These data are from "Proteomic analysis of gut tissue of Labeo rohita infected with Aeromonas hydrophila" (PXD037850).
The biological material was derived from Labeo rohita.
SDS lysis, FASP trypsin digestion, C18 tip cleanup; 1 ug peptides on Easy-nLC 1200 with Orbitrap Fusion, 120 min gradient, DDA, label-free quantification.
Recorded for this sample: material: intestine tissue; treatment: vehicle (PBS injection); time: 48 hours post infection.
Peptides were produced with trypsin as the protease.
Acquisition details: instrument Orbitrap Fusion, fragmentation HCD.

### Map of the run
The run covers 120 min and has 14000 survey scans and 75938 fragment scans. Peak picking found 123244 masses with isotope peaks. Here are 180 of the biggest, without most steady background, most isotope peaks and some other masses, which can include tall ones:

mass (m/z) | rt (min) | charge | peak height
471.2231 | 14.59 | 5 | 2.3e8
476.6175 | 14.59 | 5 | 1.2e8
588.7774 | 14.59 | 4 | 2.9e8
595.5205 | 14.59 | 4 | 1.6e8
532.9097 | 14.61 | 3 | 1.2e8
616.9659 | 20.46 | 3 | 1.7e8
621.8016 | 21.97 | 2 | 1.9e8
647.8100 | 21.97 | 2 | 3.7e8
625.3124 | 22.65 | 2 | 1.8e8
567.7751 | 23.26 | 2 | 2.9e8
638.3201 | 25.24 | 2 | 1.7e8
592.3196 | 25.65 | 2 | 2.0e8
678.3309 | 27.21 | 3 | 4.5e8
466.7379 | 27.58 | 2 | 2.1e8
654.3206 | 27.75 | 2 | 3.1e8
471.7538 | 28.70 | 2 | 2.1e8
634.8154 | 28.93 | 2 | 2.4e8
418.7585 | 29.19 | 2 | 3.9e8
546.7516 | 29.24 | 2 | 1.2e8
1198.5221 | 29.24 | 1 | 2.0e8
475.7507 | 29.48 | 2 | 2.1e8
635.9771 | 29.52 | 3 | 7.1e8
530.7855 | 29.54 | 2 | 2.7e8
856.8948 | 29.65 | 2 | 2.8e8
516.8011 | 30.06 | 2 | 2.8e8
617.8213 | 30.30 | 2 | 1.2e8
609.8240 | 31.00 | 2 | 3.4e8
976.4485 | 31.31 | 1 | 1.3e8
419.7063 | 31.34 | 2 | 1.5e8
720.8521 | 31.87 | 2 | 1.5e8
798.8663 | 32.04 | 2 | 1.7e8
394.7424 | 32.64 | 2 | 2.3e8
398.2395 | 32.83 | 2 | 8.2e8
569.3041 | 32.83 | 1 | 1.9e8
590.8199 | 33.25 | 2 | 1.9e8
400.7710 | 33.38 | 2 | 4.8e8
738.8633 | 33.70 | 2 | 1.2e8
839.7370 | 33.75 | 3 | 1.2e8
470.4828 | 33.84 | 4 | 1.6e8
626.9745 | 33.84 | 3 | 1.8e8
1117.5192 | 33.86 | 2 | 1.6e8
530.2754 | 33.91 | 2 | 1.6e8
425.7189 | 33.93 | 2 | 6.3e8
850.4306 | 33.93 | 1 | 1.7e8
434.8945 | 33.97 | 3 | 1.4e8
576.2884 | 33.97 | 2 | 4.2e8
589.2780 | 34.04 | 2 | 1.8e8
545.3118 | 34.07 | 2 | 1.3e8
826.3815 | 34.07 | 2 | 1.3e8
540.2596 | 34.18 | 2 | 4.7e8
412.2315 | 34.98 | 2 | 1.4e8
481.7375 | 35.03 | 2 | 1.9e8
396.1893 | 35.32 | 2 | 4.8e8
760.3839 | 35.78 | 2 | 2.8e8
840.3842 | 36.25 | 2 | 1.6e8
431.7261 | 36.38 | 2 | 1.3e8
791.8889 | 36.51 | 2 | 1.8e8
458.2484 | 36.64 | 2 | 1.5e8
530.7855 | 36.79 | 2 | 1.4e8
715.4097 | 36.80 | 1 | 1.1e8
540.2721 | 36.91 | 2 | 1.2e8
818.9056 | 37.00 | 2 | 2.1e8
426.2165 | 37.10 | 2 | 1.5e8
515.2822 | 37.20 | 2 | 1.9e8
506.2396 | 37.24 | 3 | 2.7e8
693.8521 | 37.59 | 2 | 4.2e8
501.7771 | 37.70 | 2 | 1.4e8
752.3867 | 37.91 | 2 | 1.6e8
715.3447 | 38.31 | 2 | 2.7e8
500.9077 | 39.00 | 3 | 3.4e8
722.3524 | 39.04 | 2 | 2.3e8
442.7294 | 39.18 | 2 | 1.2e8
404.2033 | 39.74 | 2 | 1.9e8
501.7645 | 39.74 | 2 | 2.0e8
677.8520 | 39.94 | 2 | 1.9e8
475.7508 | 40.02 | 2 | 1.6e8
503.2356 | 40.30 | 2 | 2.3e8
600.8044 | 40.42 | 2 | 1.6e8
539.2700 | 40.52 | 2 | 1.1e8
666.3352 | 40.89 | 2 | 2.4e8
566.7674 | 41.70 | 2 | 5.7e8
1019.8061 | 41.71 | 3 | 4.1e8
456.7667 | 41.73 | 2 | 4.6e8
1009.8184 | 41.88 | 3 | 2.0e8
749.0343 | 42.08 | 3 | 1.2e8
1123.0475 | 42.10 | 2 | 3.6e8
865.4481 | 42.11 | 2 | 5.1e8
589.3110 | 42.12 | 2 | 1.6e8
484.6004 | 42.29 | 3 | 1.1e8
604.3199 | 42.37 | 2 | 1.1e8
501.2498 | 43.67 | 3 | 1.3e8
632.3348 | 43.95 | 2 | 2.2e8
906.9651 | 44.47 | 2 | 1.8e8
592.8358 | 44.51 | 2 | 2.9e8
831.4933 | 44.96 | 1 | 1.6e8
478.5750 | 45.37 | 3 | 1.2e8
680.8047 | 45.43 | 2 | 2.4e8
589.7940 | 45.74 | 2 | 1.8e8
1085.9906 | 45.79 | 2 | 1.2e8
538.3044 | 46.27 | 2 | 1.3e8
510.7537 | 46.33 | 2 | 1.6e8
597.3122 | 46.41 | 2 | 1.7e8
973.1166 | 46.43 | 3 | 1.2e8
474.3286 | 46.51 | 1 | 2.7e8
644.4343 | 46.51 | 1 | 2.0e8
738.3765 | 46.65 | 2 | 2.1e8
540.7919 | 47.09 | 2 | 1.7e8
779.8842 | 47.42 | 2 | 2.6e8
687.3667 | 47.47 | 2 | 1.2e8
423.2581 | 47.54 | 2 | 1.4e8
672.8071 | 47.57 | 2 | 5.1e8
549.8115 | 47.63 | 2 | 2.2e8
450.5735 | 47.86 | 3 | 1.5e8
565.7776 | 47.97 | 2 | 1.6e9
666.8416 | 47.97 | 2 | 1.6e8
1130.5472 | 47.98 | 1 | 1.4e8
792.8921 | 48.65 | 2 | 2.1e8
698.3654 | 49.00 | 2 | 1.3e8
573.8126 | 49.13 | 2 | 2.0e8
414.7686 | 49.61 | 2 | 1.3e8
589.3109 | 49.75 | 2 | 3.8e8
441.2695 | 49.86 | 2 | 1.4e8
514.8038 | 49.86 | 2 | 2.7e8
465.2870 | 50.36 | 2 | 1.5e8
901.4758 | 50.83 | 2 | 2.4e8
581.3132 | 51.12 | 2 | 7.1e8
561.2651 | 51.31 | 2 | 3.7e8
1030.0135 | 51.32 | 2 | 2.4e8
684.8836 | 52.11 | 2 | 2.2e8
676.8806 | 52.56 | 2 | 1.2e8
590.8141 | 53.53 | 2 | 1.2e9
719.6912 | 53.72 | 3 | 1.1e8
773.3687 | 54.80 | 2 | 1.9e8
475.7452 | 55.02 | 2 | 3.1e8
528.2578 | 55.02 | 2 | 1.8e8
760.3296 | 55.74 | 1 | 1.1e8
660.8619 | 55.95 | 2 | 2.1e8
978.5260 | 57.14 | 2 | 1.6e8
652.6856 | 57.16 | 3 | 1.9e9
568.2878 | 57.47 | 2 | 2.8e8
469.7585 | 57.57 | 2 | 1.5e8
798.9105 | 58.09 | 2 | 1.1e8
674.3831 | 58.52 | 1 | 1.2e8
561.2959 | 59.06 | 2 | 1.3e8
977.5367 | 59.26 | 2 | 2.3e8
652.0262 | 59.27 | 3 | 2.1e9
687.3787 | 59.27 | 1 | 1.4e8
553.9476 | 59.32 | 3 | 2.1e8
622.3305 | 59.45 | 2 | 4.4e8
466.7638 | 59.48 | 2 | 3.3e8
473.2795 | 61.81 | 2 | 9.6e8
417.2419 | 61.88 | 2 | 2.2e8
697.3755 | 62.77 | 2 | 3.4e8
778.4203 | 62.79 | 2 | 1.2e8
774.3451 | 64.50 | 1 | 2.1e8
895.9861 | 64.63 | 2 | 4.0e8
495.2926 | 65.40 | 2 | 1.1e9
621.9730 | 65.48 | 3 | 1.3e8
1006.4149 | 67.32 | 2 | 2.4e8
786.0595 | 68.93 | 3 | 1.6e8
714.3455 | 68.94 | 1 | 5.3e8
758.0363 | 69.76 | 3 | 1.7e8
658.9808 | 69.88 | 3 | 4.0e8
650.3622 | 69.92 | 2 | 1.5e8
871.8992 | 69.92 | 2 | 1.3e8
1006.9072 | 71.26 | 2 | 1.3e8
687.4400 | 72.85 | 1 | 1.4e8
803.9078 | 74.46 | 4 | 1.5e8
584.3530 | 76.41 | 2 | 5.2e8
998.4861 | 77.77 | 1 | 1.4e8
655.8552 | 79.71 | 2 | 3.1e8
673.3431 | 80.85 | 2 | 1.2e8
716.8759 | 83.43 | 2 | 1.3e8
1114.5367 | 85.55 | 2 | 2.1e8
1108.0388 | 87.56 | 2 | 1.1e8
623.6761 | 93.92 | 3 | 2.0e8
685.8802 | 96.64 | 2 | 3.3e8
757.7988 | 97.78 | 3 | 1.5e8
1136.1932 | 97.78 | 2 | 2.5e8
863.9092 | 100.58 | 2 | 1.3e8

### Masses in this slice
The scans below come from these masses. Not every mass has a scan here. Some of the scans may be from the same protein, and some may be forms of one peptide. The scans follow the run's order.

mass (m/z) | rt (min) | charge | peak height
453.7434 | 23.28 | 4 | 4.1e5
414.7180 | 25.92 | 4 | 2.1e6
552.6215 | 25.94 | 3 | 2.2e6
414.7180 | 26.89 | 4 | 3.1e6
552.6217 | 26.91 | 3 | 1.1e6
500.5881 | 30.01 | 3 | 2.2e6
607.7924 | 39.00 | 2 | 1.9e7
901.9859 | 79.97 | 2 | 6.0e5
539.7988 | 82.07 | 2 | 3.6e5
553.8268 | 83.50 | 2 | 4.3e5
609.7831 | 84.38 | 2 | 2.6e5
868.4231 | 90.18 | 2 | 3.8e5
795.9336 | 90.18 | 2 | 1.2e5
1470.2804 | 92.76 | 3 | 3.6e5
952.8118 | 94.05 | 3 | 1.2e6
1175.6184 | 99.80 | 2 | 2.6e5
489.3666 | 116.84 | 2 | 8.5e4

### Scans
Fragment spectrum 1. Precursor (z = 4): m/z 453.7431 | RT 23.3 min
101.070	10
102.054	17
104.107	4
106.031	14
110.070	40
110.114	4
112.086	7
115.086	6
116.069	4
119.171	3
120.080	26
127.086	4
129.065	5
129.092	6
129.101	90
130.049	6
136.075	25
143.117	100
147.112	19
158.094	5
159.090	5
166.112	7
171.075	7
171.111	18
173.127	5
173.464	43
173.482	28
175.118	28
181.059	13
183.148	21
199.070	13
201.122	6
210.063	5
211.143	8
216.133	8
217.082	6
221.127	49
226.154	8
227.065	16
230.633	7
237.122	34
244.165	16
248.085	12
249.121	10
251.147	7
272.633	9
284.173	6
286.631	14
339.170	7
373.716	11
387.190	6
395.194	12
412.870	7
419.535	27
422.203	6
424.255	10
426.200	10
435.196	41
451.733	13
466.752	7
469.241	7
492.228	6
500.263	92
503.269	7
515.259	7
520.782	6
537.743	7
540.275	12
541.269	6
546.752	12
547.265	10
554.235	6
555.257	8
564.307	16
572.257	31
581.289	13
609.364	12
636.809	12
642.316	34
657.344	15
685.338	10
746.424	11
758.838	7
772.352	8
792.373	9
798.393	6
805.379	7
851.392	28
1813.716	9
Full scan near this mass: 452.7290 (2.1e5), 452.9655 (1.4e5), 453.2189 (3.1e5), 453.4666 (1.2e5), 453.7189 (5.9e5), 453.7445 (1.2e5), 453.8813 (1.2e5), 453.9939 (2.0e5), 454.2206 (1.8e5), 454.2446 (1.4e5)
Sequence: RYDHLKPIAEEERR (high)
Peak assignments:
mz,ion
102.054,immonium E
110.070,immonium H
112.086,immonium R-NH3
136.075,immonium Y
158.094,y1-NH3
166.112,y2++
175.118,y1
230.633,y3++
286.631,b4++
395.194,y6++
435.196,b3
451.733,y7++
500.263,y8++
564.307,y9++
572.257,b4
657.344,a5
685.338,b5
772.352,y6-NH3

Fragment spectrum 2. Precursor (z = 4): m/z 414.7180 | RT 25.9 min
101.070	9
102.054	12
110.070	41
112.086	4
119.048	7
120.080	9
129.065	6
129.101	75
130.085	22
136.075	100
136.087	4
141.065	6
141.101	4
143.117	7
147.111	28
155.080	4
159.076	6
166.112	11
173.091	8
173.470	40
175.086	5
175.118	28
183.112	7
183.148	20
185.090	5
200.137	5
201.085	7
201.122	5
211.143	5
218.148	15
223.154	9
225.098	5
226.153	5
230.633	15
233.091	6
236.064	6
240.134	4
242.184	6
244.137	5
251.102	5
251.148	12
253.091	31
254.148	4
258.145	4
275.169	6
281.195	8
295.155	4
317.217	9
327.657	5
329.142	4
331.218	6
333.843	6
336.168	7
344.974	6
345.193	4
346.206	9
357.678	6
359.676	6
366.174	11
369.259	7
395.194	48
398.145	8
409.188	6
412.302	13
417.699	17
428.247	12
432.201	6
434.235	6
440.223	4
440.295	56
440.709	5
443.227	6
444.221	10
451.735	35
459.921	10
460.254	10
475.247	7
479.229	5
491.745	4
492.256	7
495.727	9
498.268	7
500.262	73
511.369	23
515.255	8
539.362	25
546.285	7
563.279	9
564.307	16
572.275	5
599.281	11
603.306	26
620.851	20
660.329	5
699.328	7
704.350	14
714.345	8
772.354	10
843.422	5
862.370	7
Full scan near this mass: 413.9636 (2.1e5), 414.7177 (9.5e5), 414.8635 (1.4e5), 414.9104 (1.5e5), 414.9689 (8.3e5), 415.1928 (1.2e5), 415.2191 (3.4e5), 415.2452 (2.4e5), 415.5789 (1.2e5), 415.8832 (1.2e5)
Compared with scan 1, the neutral mass is about 156.10 Da lighter. Recurring here: that scan's y1, y2++, y3++, y6++, y7++, y8++ and y9++.
Sequence: YDHLKPIAEEERR (high)
Peak assignments:
mz,ion
102.054,immonium E
110.070,immonium H
112.086,immonium R-NH3
136.075,immonium Y
166.112,y2++
175.118,y1
230.633,y3++
251.102,a2
295.155,y4++
331.218,y2
333.843,y8+++
345.193,y11++++
359.676,y5++
366.174,internal-DHL
395.194,y6++
398.145,b3-H2O
434.235,b7++
451.735,y7++
459.921,y11+++
460.254,y3
491.745,y8-NH3++
498.268,y12+++
500.262,y8++
564.307,y9++
572.275,y4-NH3
620.851,y10++
772.354,y6-NH3
Another precursor seems to contribute: RIVAVTGAEAQK/3 at m/z 414.91, with y1 147.111, y2 275.169, y3 346.206, b3 369.259, b4 440.295, y4 475.247, b5 539.362, y5 546.285, y6 603.306, y7 704.350

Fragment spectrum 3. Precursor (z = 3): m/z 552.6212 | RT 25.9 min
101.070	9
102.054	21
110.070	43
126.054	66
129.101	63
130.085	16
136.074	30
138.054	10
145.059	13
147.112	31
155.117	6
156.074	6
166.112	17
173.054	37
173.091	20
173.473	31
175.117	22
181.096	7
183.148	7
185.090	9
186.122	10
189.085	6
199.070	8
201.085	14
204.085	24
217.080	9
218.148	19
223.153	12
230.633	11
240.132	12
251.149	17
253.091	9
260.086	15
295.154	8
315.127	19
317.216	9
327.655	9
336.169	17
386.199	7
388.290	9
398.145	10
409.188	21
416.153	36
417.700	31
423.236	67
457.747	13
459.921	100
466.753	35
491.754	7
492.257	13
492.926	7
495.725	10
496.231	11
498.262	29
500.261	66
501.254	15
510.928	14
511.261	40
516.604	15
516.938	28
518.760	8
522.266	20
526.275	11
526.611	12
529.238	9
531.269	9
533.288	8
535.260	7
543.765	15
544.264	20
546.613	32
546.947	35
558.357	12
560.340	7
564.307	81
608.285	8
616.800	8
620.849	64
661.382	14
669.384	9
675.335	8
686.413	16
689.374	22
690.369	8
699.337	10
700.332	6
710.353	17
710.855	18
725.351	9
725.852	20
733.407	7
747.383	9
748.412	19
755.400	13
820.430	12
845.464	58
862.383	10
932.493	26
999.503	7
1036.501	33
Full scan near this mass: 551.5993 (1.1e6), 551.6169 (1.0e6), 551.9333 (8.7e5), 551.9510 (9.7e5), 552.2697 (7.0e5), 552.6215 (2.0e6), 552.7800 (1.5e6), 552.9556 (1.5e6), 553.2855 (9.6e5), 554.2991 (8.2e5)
Same neutral mass as scan 2, at another charge and at about the same time. Shared peaks include that scan's y2++, y3++, y4++, y8++, y9++, y10++, y11+++ and y12+++.
Sequence: YDHLKPIAEEERR (high)
Peak assignments:
mz,ion
102.054,immonium E
110.070,immonium H
136.074,immonium Y
166.112,y2++
175.117,y1
230.633,y3++
295.154,y4++
398.145,b3-H2O
416.153,b3
459.921,y11+++
498.262,y12+++
500.261,y8++
529.238,b4
546.613,precursor-H2O+++
546.947,precursor-H2O+++ 13C
564.307,y9++
620.849,y10++
689.374,y11++
700.332,y5-H2O

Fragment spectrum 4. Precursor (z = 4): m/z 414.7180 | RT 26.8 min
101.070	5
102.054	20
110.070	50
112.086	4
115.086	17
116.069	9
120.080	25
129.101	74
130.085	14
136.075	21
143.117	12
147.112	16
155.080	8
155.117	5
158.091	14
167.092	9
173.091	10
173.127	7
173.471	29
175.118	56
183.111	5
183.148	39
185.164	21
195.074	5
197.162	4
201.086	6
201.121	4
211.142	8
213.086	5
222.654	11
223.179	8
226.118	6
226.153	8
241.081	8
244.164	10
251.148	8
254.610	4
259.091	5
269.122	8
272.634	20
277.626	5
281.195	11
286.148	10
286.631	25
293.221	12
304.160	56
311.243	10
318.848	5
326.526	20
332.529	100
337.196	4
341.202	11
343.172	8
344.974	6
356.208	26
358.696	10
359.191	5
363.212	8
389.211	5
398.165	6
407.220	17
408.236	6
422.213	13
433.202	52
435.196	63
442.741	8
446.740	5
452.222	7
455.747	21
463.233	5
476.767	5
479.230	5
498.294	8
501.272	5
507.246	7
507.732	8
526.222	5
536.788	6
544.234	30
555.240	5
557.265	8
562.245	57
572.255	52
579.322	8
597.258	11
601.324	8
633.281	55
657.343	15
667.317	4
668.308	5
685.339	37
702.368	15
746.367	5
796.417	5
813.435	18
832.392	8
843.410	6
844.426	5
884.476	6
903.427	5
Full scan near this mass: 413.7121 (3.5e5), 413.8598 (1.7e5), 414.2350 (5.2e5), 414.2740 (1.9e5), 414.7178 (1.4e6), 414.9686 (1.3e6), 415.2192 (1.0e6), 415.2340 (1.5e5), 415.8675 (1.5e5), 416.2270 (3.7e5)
Against scan 1, this peptide measures about 156.10 Da lighter. Shared peaks include that scan's b3, b4, b4++, b5 and y1. Shifted by that mass, divided by the ion's charge: scan 1's y8++ to 422.213 (y7++ here).
Sequence: RYDHLKPIAEEER (high)
Peak assignments:
mz,ion
102.054,immonium E
110.070,immonium H
112.086,immonium R-NH3
136.075,immonium Y
158.091,y1-NH3
173.091,internal-AE-CO
175.118,y1
183.148,internal-PI-CO
201.086,internal-AE
211.142,internal-PI
226.153,internal-KP
241.081,internal-EE-H2O
251.148,internal-HL
259.091,internal-EE
277.626,b4-H2O++
286.148,y2-H2O
286.631,b4++
304.160,y2
343.172,b5++
407.220,b6++
422.213,y7++
433.202,y3
435.196,b3
446.740,b7-H2O++
455.747,b7++
544.234,y4-H2O
562.245,y4
572.255,b4
633.281,y5
657.343,a5
668.308,b5-NH3
685.339,b5
746.367,y6
813.435,b6
843.410,y7

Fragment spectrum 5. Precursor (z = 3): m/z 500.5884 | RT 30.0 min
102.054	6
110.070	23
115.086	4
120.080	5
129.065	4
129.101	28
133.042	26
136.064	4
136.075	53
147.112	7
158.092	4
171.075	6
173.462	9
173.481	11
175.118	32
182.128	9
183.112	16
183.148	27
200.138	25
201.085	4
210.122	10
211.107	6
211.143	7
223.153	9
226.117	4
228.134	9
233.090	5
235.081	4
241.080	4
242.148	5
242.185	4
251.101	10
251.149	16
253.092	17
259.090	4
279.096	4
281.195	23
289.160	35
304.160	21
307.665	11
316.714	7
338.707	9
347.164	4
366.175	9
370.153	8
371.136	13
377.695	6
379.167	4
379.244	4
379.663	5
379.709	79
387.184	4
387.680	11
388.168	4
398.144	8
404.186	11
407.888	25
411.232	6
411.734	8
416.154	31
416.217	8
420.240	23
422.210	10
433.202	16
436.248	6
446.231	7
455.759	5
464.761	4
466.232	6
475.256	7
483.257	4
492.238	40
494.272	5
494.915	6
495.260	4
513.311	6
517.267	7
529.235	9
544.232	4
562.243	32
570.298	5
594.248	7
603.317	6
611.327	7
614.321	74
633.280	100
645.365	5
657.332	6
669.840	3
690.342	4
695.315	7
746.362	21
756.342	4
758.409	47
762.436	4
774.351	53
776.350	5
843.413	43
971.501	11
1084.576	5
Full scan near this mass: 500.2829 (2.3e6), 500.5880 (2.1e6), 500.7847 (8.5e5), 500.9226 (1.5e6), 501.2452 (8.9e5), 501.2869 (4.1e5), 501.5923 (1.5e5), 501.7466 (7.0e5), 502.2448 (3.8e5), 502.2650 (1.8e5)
Relative to scan 3, the neutral mass is about 156.10 Da lighter. The peaks in common include that scan's b3, b4 and y1. Shifted by that mass, divided by the ion's charge: that scan's y8++ to 422.210 (y7++ here), y11++ to 611.327 (y10++ here), y11+++ to 407.888 (y10+++ here), y12+++ to 446.231 (y11+++ here).
Sequence: YDHLKPIAEEER (high)
Peak assignments:
mz,ion
102.054,immonium E
110.070,immonium H
136.075,immonium Y
158.092,y1-NH3
175.118,y1
251.101,a2
279.096,b2
304.160,y2
366.175,internal-DHL
377.695,b6++
379.244,internal-HLK
398.144,b3-H2O
407.888,y10+++
416.154,b3
422.210,y7++
433.202,y3
446.231,y11+++
494.272,internal-DHLK
529.235,b4
544.232,y4-H2O
562.243,y4
611.327,y10++
633.280,y5
657.332,b5
746.362,y6
843.413,y7
971.501,y8

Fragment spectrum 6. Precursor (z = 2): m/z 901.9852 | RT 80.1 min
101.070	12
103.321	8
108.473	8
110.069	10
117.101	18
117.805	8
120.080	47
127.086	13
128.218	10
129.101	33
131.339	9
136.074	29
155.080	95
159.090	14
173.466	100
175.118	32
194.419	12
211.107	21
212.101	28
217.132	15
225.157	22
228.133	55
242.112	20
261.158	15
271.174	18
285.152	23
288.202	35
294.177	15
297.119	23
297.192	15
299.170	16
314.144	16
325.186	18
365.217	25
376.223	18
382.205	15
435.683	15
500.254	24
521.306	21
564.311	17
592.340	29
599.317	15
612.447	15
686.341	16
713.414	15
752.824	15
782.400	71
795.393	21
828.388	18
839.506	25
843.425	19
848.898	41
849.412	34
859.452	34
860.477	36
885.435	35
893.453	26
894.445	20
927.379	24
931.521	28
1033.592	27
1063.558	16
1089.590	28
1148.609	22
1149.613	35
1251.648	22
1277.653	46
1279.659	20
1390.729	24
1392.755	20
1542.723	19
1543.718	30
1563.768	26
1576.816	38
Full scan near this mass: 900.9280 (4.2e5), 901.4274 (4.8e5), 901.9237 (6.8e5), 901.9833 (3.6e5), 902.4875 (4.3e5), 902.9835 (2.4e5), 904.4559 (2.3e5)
Sequence: VQGGALEDSQLIAGVAFK (high)
Peak assignments:
mz,ion
101.070,immonium Q
120.080,immonium F
129.101,y1-H2O
211.107,b2-NH3
228.133,b2
285.152,b3
294.177,y2
365.217,y3
521.306,y5
592.340,y6
843.425,y17-H2O++
893.453,precursor-NH3++
1033.592,y10
1148.609,y11
1277.653,y12
1390.729,y13

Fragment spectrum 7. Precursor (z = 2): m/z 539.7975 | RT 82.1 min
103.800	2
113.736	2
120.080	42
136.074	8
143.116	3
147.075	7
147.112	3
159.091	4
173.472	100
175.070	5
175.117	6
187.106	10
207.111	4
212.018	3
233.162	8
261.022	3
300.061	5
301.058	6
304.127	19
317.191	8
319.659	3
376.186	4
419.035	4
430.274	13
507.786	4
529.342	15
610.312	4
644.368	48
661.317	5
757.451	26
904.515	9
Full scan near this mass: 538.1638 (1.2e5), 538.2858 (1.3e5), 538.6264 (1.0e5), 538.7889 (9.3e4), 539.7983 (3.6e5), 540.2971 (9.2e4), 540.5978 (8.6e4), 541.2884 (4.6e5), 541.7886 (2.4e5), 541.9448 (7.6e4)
Sequence: SSFLDVLAAR (high)
Peak assignments:
mz,ion
120.080,immonium F
147.075,a2
175.070,b2
175.117,y1
304.127,b3-H2O
317.191,y3
376.186,internal-FLD
430.274,y4
529.342,y5
644.368,y6
757.451,y7
904.515,y8

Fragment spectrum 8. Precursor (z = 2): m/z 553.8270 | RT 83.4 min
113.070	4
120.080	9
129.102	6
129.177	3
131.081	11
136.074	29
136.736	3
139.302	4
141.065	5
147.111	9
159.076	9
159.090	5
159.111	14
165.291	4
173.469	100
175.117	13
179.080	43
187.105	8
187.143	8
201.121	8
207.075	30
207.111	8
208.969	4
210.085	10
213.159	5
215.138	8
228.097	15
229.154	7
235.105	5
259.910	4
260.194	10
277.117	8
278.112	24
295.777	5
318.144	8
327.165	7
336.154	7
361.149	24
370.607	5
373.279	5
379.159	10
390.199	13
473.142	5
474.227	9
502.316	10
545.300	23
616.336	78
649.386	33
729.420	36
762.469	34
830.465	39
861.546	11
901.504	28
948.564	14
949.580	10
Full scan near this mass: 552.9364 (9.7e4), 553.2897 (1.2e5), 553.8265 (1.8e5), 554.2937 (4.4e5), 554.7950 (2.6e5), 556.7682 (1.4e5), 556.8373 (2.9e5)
Sequence: GTSVLFEILK (high)
Peak assignments:
mz,ion
120.080,immonium F
129.102,y1-H2O
131.081,a2
141.065,b2-H2O
147.111,y1
159.076,b2
228.097,b3-H2O
260.194,y2
327.165,b4-H2O
373.279,y3
390.199,internal-LFE
502.316,y4
545.300,precursor-NH3++
649.386,y5
762.469,y6
861.546,y7
948.564,y8

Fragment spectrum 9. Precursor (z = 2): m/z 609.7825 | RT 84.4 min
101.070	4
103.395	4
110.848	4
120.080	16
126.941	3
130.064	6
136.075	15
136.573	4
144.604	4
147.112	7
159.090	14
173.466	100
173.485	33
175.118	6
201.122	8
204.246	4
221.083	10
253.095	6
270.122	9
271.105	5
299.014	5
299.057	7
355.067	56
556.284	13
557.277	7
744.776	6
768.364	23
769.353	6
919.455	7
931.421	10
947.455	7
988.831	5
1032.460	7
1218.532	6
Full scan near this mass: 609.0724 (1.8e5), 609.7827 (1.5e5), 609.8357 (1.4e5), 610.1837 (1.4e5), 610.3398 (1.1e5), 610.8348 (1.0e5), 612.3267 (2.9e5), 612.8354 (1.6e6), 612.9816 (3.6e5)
Sequence: WTYPDFFSR (fairly high)
Peak assignments:
mz,ion
120.080,immonium F
136.075,immonium Y
159.090,immonium W
175.118,y1
270.122,b2-H2O
556.284,y4
768.364,y6
931.421,y7
1032.460,y8

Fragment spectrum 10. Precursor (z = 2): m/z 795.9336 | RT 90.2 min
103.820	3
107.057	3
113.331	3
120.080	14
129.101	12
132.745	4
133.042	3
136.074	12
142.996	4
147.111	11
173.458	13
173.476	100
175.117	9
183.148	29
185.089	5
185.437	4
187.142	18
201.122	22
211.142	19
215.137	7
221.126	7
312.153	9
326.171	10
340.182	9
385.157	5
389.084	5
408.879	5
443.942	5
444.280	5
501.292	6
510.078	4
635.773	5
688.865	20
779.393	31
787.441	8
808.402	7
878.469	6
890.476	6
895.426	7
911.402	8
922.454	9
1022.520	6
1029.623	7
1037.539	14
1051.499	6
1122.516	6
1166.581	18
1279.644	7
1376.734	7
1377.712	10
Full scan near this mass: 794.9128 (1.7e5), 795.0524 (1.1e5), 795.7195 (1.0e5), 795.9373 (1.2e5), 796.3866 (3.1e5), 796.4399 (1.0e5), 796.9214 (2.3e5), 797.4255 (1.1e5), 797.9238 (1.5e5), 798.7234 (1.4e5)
Sequence: TIPLEFDTATELLK (fairly high)
Peak assignments:
mz,ion
120.080,immonium F
129.101,y1-H2O
147.111,y1
187.142,a2
215.137,b2
340.182,internal-PLE
688.865,y12++
890.476,y8
1037.539,y9
1166.581,y10
1376.734,y12

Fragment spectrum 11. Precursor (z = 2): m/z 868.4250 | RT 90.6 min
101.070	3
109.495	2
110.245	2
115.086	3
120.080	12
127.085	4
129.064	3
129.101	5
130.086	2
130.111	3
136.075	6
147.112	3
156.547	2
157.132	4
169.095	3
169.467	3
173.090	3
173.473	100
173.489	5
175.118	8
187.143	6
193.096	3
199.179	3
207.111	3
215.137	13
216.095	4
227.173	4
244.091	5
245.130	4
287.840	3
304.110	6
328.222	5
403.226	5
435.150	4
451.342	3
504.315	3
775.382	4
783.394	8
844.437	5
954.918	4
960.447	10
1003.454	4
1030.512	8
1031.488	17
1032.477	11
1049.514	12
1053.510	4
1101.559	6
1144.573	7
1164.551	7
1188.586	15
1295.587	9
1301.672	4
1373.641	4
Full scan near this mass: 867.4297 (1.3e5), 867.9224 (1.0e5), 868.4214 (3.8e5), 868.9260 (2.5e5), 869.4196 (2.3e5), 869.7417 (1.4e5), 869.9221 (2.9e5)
Sequence: SSEMISAWAQELVER (fairly high)
Peak assignments:
mz,ion
101.070,immonium Q
175.118,y1
304.110,b3
403.226,y3
435.150,b4
844.437,y7
1030.512,y8
1101.559,y9
1188.586,y10
1301.672,y11

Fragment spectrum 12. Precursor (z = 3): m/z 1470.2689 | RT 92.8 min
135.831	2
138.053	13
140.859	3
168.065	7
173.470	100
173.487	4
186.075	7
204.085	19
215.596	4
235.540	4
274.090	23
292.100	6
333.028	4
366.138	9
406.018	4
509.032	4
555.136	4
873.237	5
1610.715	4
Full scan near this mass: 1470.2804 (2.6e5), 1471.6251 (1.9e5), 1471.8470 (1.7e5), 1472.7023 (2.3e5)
Sequence: no reliable match

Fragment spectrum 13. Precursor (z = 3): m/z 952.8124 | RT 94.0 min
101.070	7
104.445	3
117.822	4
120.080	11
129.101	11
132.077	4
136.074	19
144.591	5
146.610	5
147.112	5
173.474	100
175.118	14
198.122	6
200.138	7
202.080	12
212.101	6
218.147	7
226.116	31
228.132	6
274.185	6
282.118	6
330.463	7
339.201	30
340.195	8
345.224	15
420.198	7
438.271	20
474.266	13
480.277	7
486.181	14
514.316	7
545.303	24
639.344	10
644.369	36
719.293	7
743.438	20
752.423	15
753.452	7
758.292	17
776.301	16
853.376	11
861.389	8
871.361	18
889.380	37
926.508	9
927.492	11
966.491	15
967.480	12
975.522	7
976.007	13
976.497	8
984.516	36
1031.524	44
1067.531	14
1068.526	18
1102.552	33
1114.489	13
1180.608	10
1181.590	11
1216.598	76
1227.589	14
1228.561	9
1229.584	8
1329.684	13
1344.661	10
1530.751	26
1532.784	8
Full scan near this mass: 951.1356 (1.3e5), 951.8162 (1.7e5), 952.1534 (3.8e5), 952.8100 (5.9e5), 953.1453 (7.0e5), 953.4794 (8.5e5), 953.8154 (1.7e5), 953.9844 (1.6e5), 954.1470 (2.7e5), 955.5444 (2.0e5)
Sequence: EGTDTSQGIPQLVSNINAC(+57.02)QVVAEAVR (high)
Peak assignments:
mz,ion
101.070,immonium Q
175.118,y1
198.122,internal-PQ-CO
200.138,internal-NI-CO
202.080,internal-SN
226.116,internal-PQ
228.132,internal-NI
274.185,y2
339.201,internal-IPQ
345.224,y3
438.271,internal-PQLV
474.266,y4
486.181,b5-H2O
545.303,y5
639.344,internal-PQLVSN
644.369,y6
719.293,b7
743.438,y7
758.292,b8-H2O
776.301,b8
861.389,a9
871.361,b9-H2O
889.380,b9
927.492,y17-NH3++
975.522,y18-H2O++
976.007,y18-NH3++
984.516,y18++
1031.524,y9
1102.552,y10
1114.489,b11
1216.598,y11
1227.589,b12
1329.684,y12
1530.751,y14

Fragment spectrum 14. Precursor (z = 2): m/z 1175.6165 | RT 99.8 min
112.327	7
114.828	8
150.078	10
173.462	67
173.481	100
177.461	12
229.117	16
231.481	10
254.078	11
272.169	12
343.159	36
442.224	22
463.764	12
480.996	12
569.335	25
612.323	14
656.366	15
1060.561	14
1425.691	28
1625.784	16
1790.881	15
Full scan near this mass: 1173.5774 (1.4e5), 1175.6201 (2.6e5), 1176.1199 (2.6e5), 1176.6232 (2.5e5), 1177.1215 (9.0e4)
Sequence: DINVLGLSLSDYYIQSPVTPR (fairly high)
Peak assignments:
mz,ion
229.117,b2
272.169,y2
343.159,b3
442.224,b4
569.335,y5
612.323,b6
656.366,y6
1060.561,y9
1425.691,y12
1625.784,y14

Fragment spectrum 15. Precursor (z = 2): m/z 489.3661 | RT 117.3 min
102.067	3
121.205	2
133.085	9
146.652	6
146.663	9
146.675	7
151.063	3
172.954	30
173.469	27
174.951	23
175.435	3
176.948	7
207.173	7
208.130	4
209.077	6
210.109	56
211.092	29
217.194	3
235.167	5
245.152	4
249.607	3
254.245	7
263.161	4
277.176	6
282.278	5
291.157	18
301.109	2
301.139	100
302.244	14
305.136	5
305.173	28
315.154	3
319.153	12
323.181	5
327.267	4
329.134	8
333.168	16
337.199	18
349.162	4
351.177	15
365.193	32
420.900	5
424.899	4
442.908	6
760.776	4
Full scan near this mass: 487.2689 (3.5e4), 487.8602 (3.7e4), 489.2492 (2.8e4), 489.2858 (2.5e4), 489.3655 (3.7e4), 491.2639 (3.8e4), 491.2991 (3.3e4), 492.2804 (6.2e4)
Sequence: not identified

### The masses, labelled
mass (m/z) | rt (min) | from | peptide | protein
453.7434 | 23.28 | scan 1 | RYDHLKPIAEEERR | Potassium voltage-gated channel subfamily V member 2 (A0ABQ8MSV2)
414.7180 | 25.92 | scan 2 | YDHLKPIAEEERR | Potassium voltage-gated channel subfamily V member 2 (A0ABQ8MSV2)
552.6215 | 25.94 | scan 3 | YDHLKPIAEEERR | Potassium voltage-gated channel subfamily V member 2 (A0ABQ8MSV2)
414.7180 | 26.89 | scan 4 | RYDHLKPIAEEER | Potassium voltage-gated channel subfamily V member 2 (A0ABQ8MSV2)
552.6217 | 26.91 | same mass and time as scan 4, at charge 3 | RYDHLKPIAEEER | Potassium voltage-gated channel subfamily V member 2 (A0ABQ8MSV2)
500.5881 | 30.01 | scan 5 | YDHLKPIAEEER | Potassium voltage-gated channel subfamily V member 2 (A0ABQ8MSV2)
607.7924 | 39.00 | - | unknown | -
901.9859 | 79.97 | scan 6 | VQGGALEDSQLIAGVAFK | T-complex protein 1 subunit eta (A0ABQ8MKI8)
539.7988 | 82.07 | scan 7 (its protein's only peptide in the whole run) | SSFLDVLAAR | ATP-binding cassette sub-family G member 2-like protein (A0A498LUZ5) (rests on one peptide)
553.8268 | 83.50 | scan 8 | GTSVLFEILK | GDH 6PGL endoplasmic bifunctional-like protein (A0A498LNH7)
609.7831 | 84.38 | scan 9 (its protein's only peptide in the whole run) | WTYPDFFSR | Unconventional myosin-Vb isoform X2 (A0A498MYA4) (rests on one peptide)
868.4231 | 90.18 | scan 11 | SSEMISAWAQELVER | GDH 6PGL endoplasmic bifunctional-like protein (A0A498LNH7)
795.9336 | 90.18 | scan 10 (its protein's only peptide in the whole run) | TIPLEFDTATELLK | Nucleolar complex 4-like protein (A0A498NKK9) (rests on one peptide)
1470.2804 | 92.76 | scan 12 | unknown | -
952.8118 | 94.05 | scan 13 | EGTDTSQGIPQLVSNINAC(+57.02)QVVAEAVR | T-complex protein 1 subunit eta (A0ABQ8MKI8)
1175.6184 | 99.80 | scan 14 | DINVLGLSLSDYYIQSPVTPR | GDH 6PGL endoplasmic bifunctional-like protein (A0A498LNH7)
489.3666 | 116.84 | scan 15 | unknown | -

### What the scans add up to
- Scans 1, 2, 3, 4 and 5: 4 peptides of Potassium voltage-gated channel subfamily V member 2 (H4Q32_003328, A0ABQ8MSV2). These scans cover residues 590-603 of its 632 residues.
- Scans 6 and 13: 2 peptides of T-complex protein 1 subunit eta (H4Q32_001200, A0ABQ8MKI8). These scans cover residues 45-71 and 234-251 of its 580 residues.
- Scans 8, 11 and 14: 3 peptides of GDH 6PGL endoplasmic bifunctional-like protein (ROHU_011295, A0A498LNH7). These scans cover residues 90-99, 449-469 and 562-576 of its 801 residues.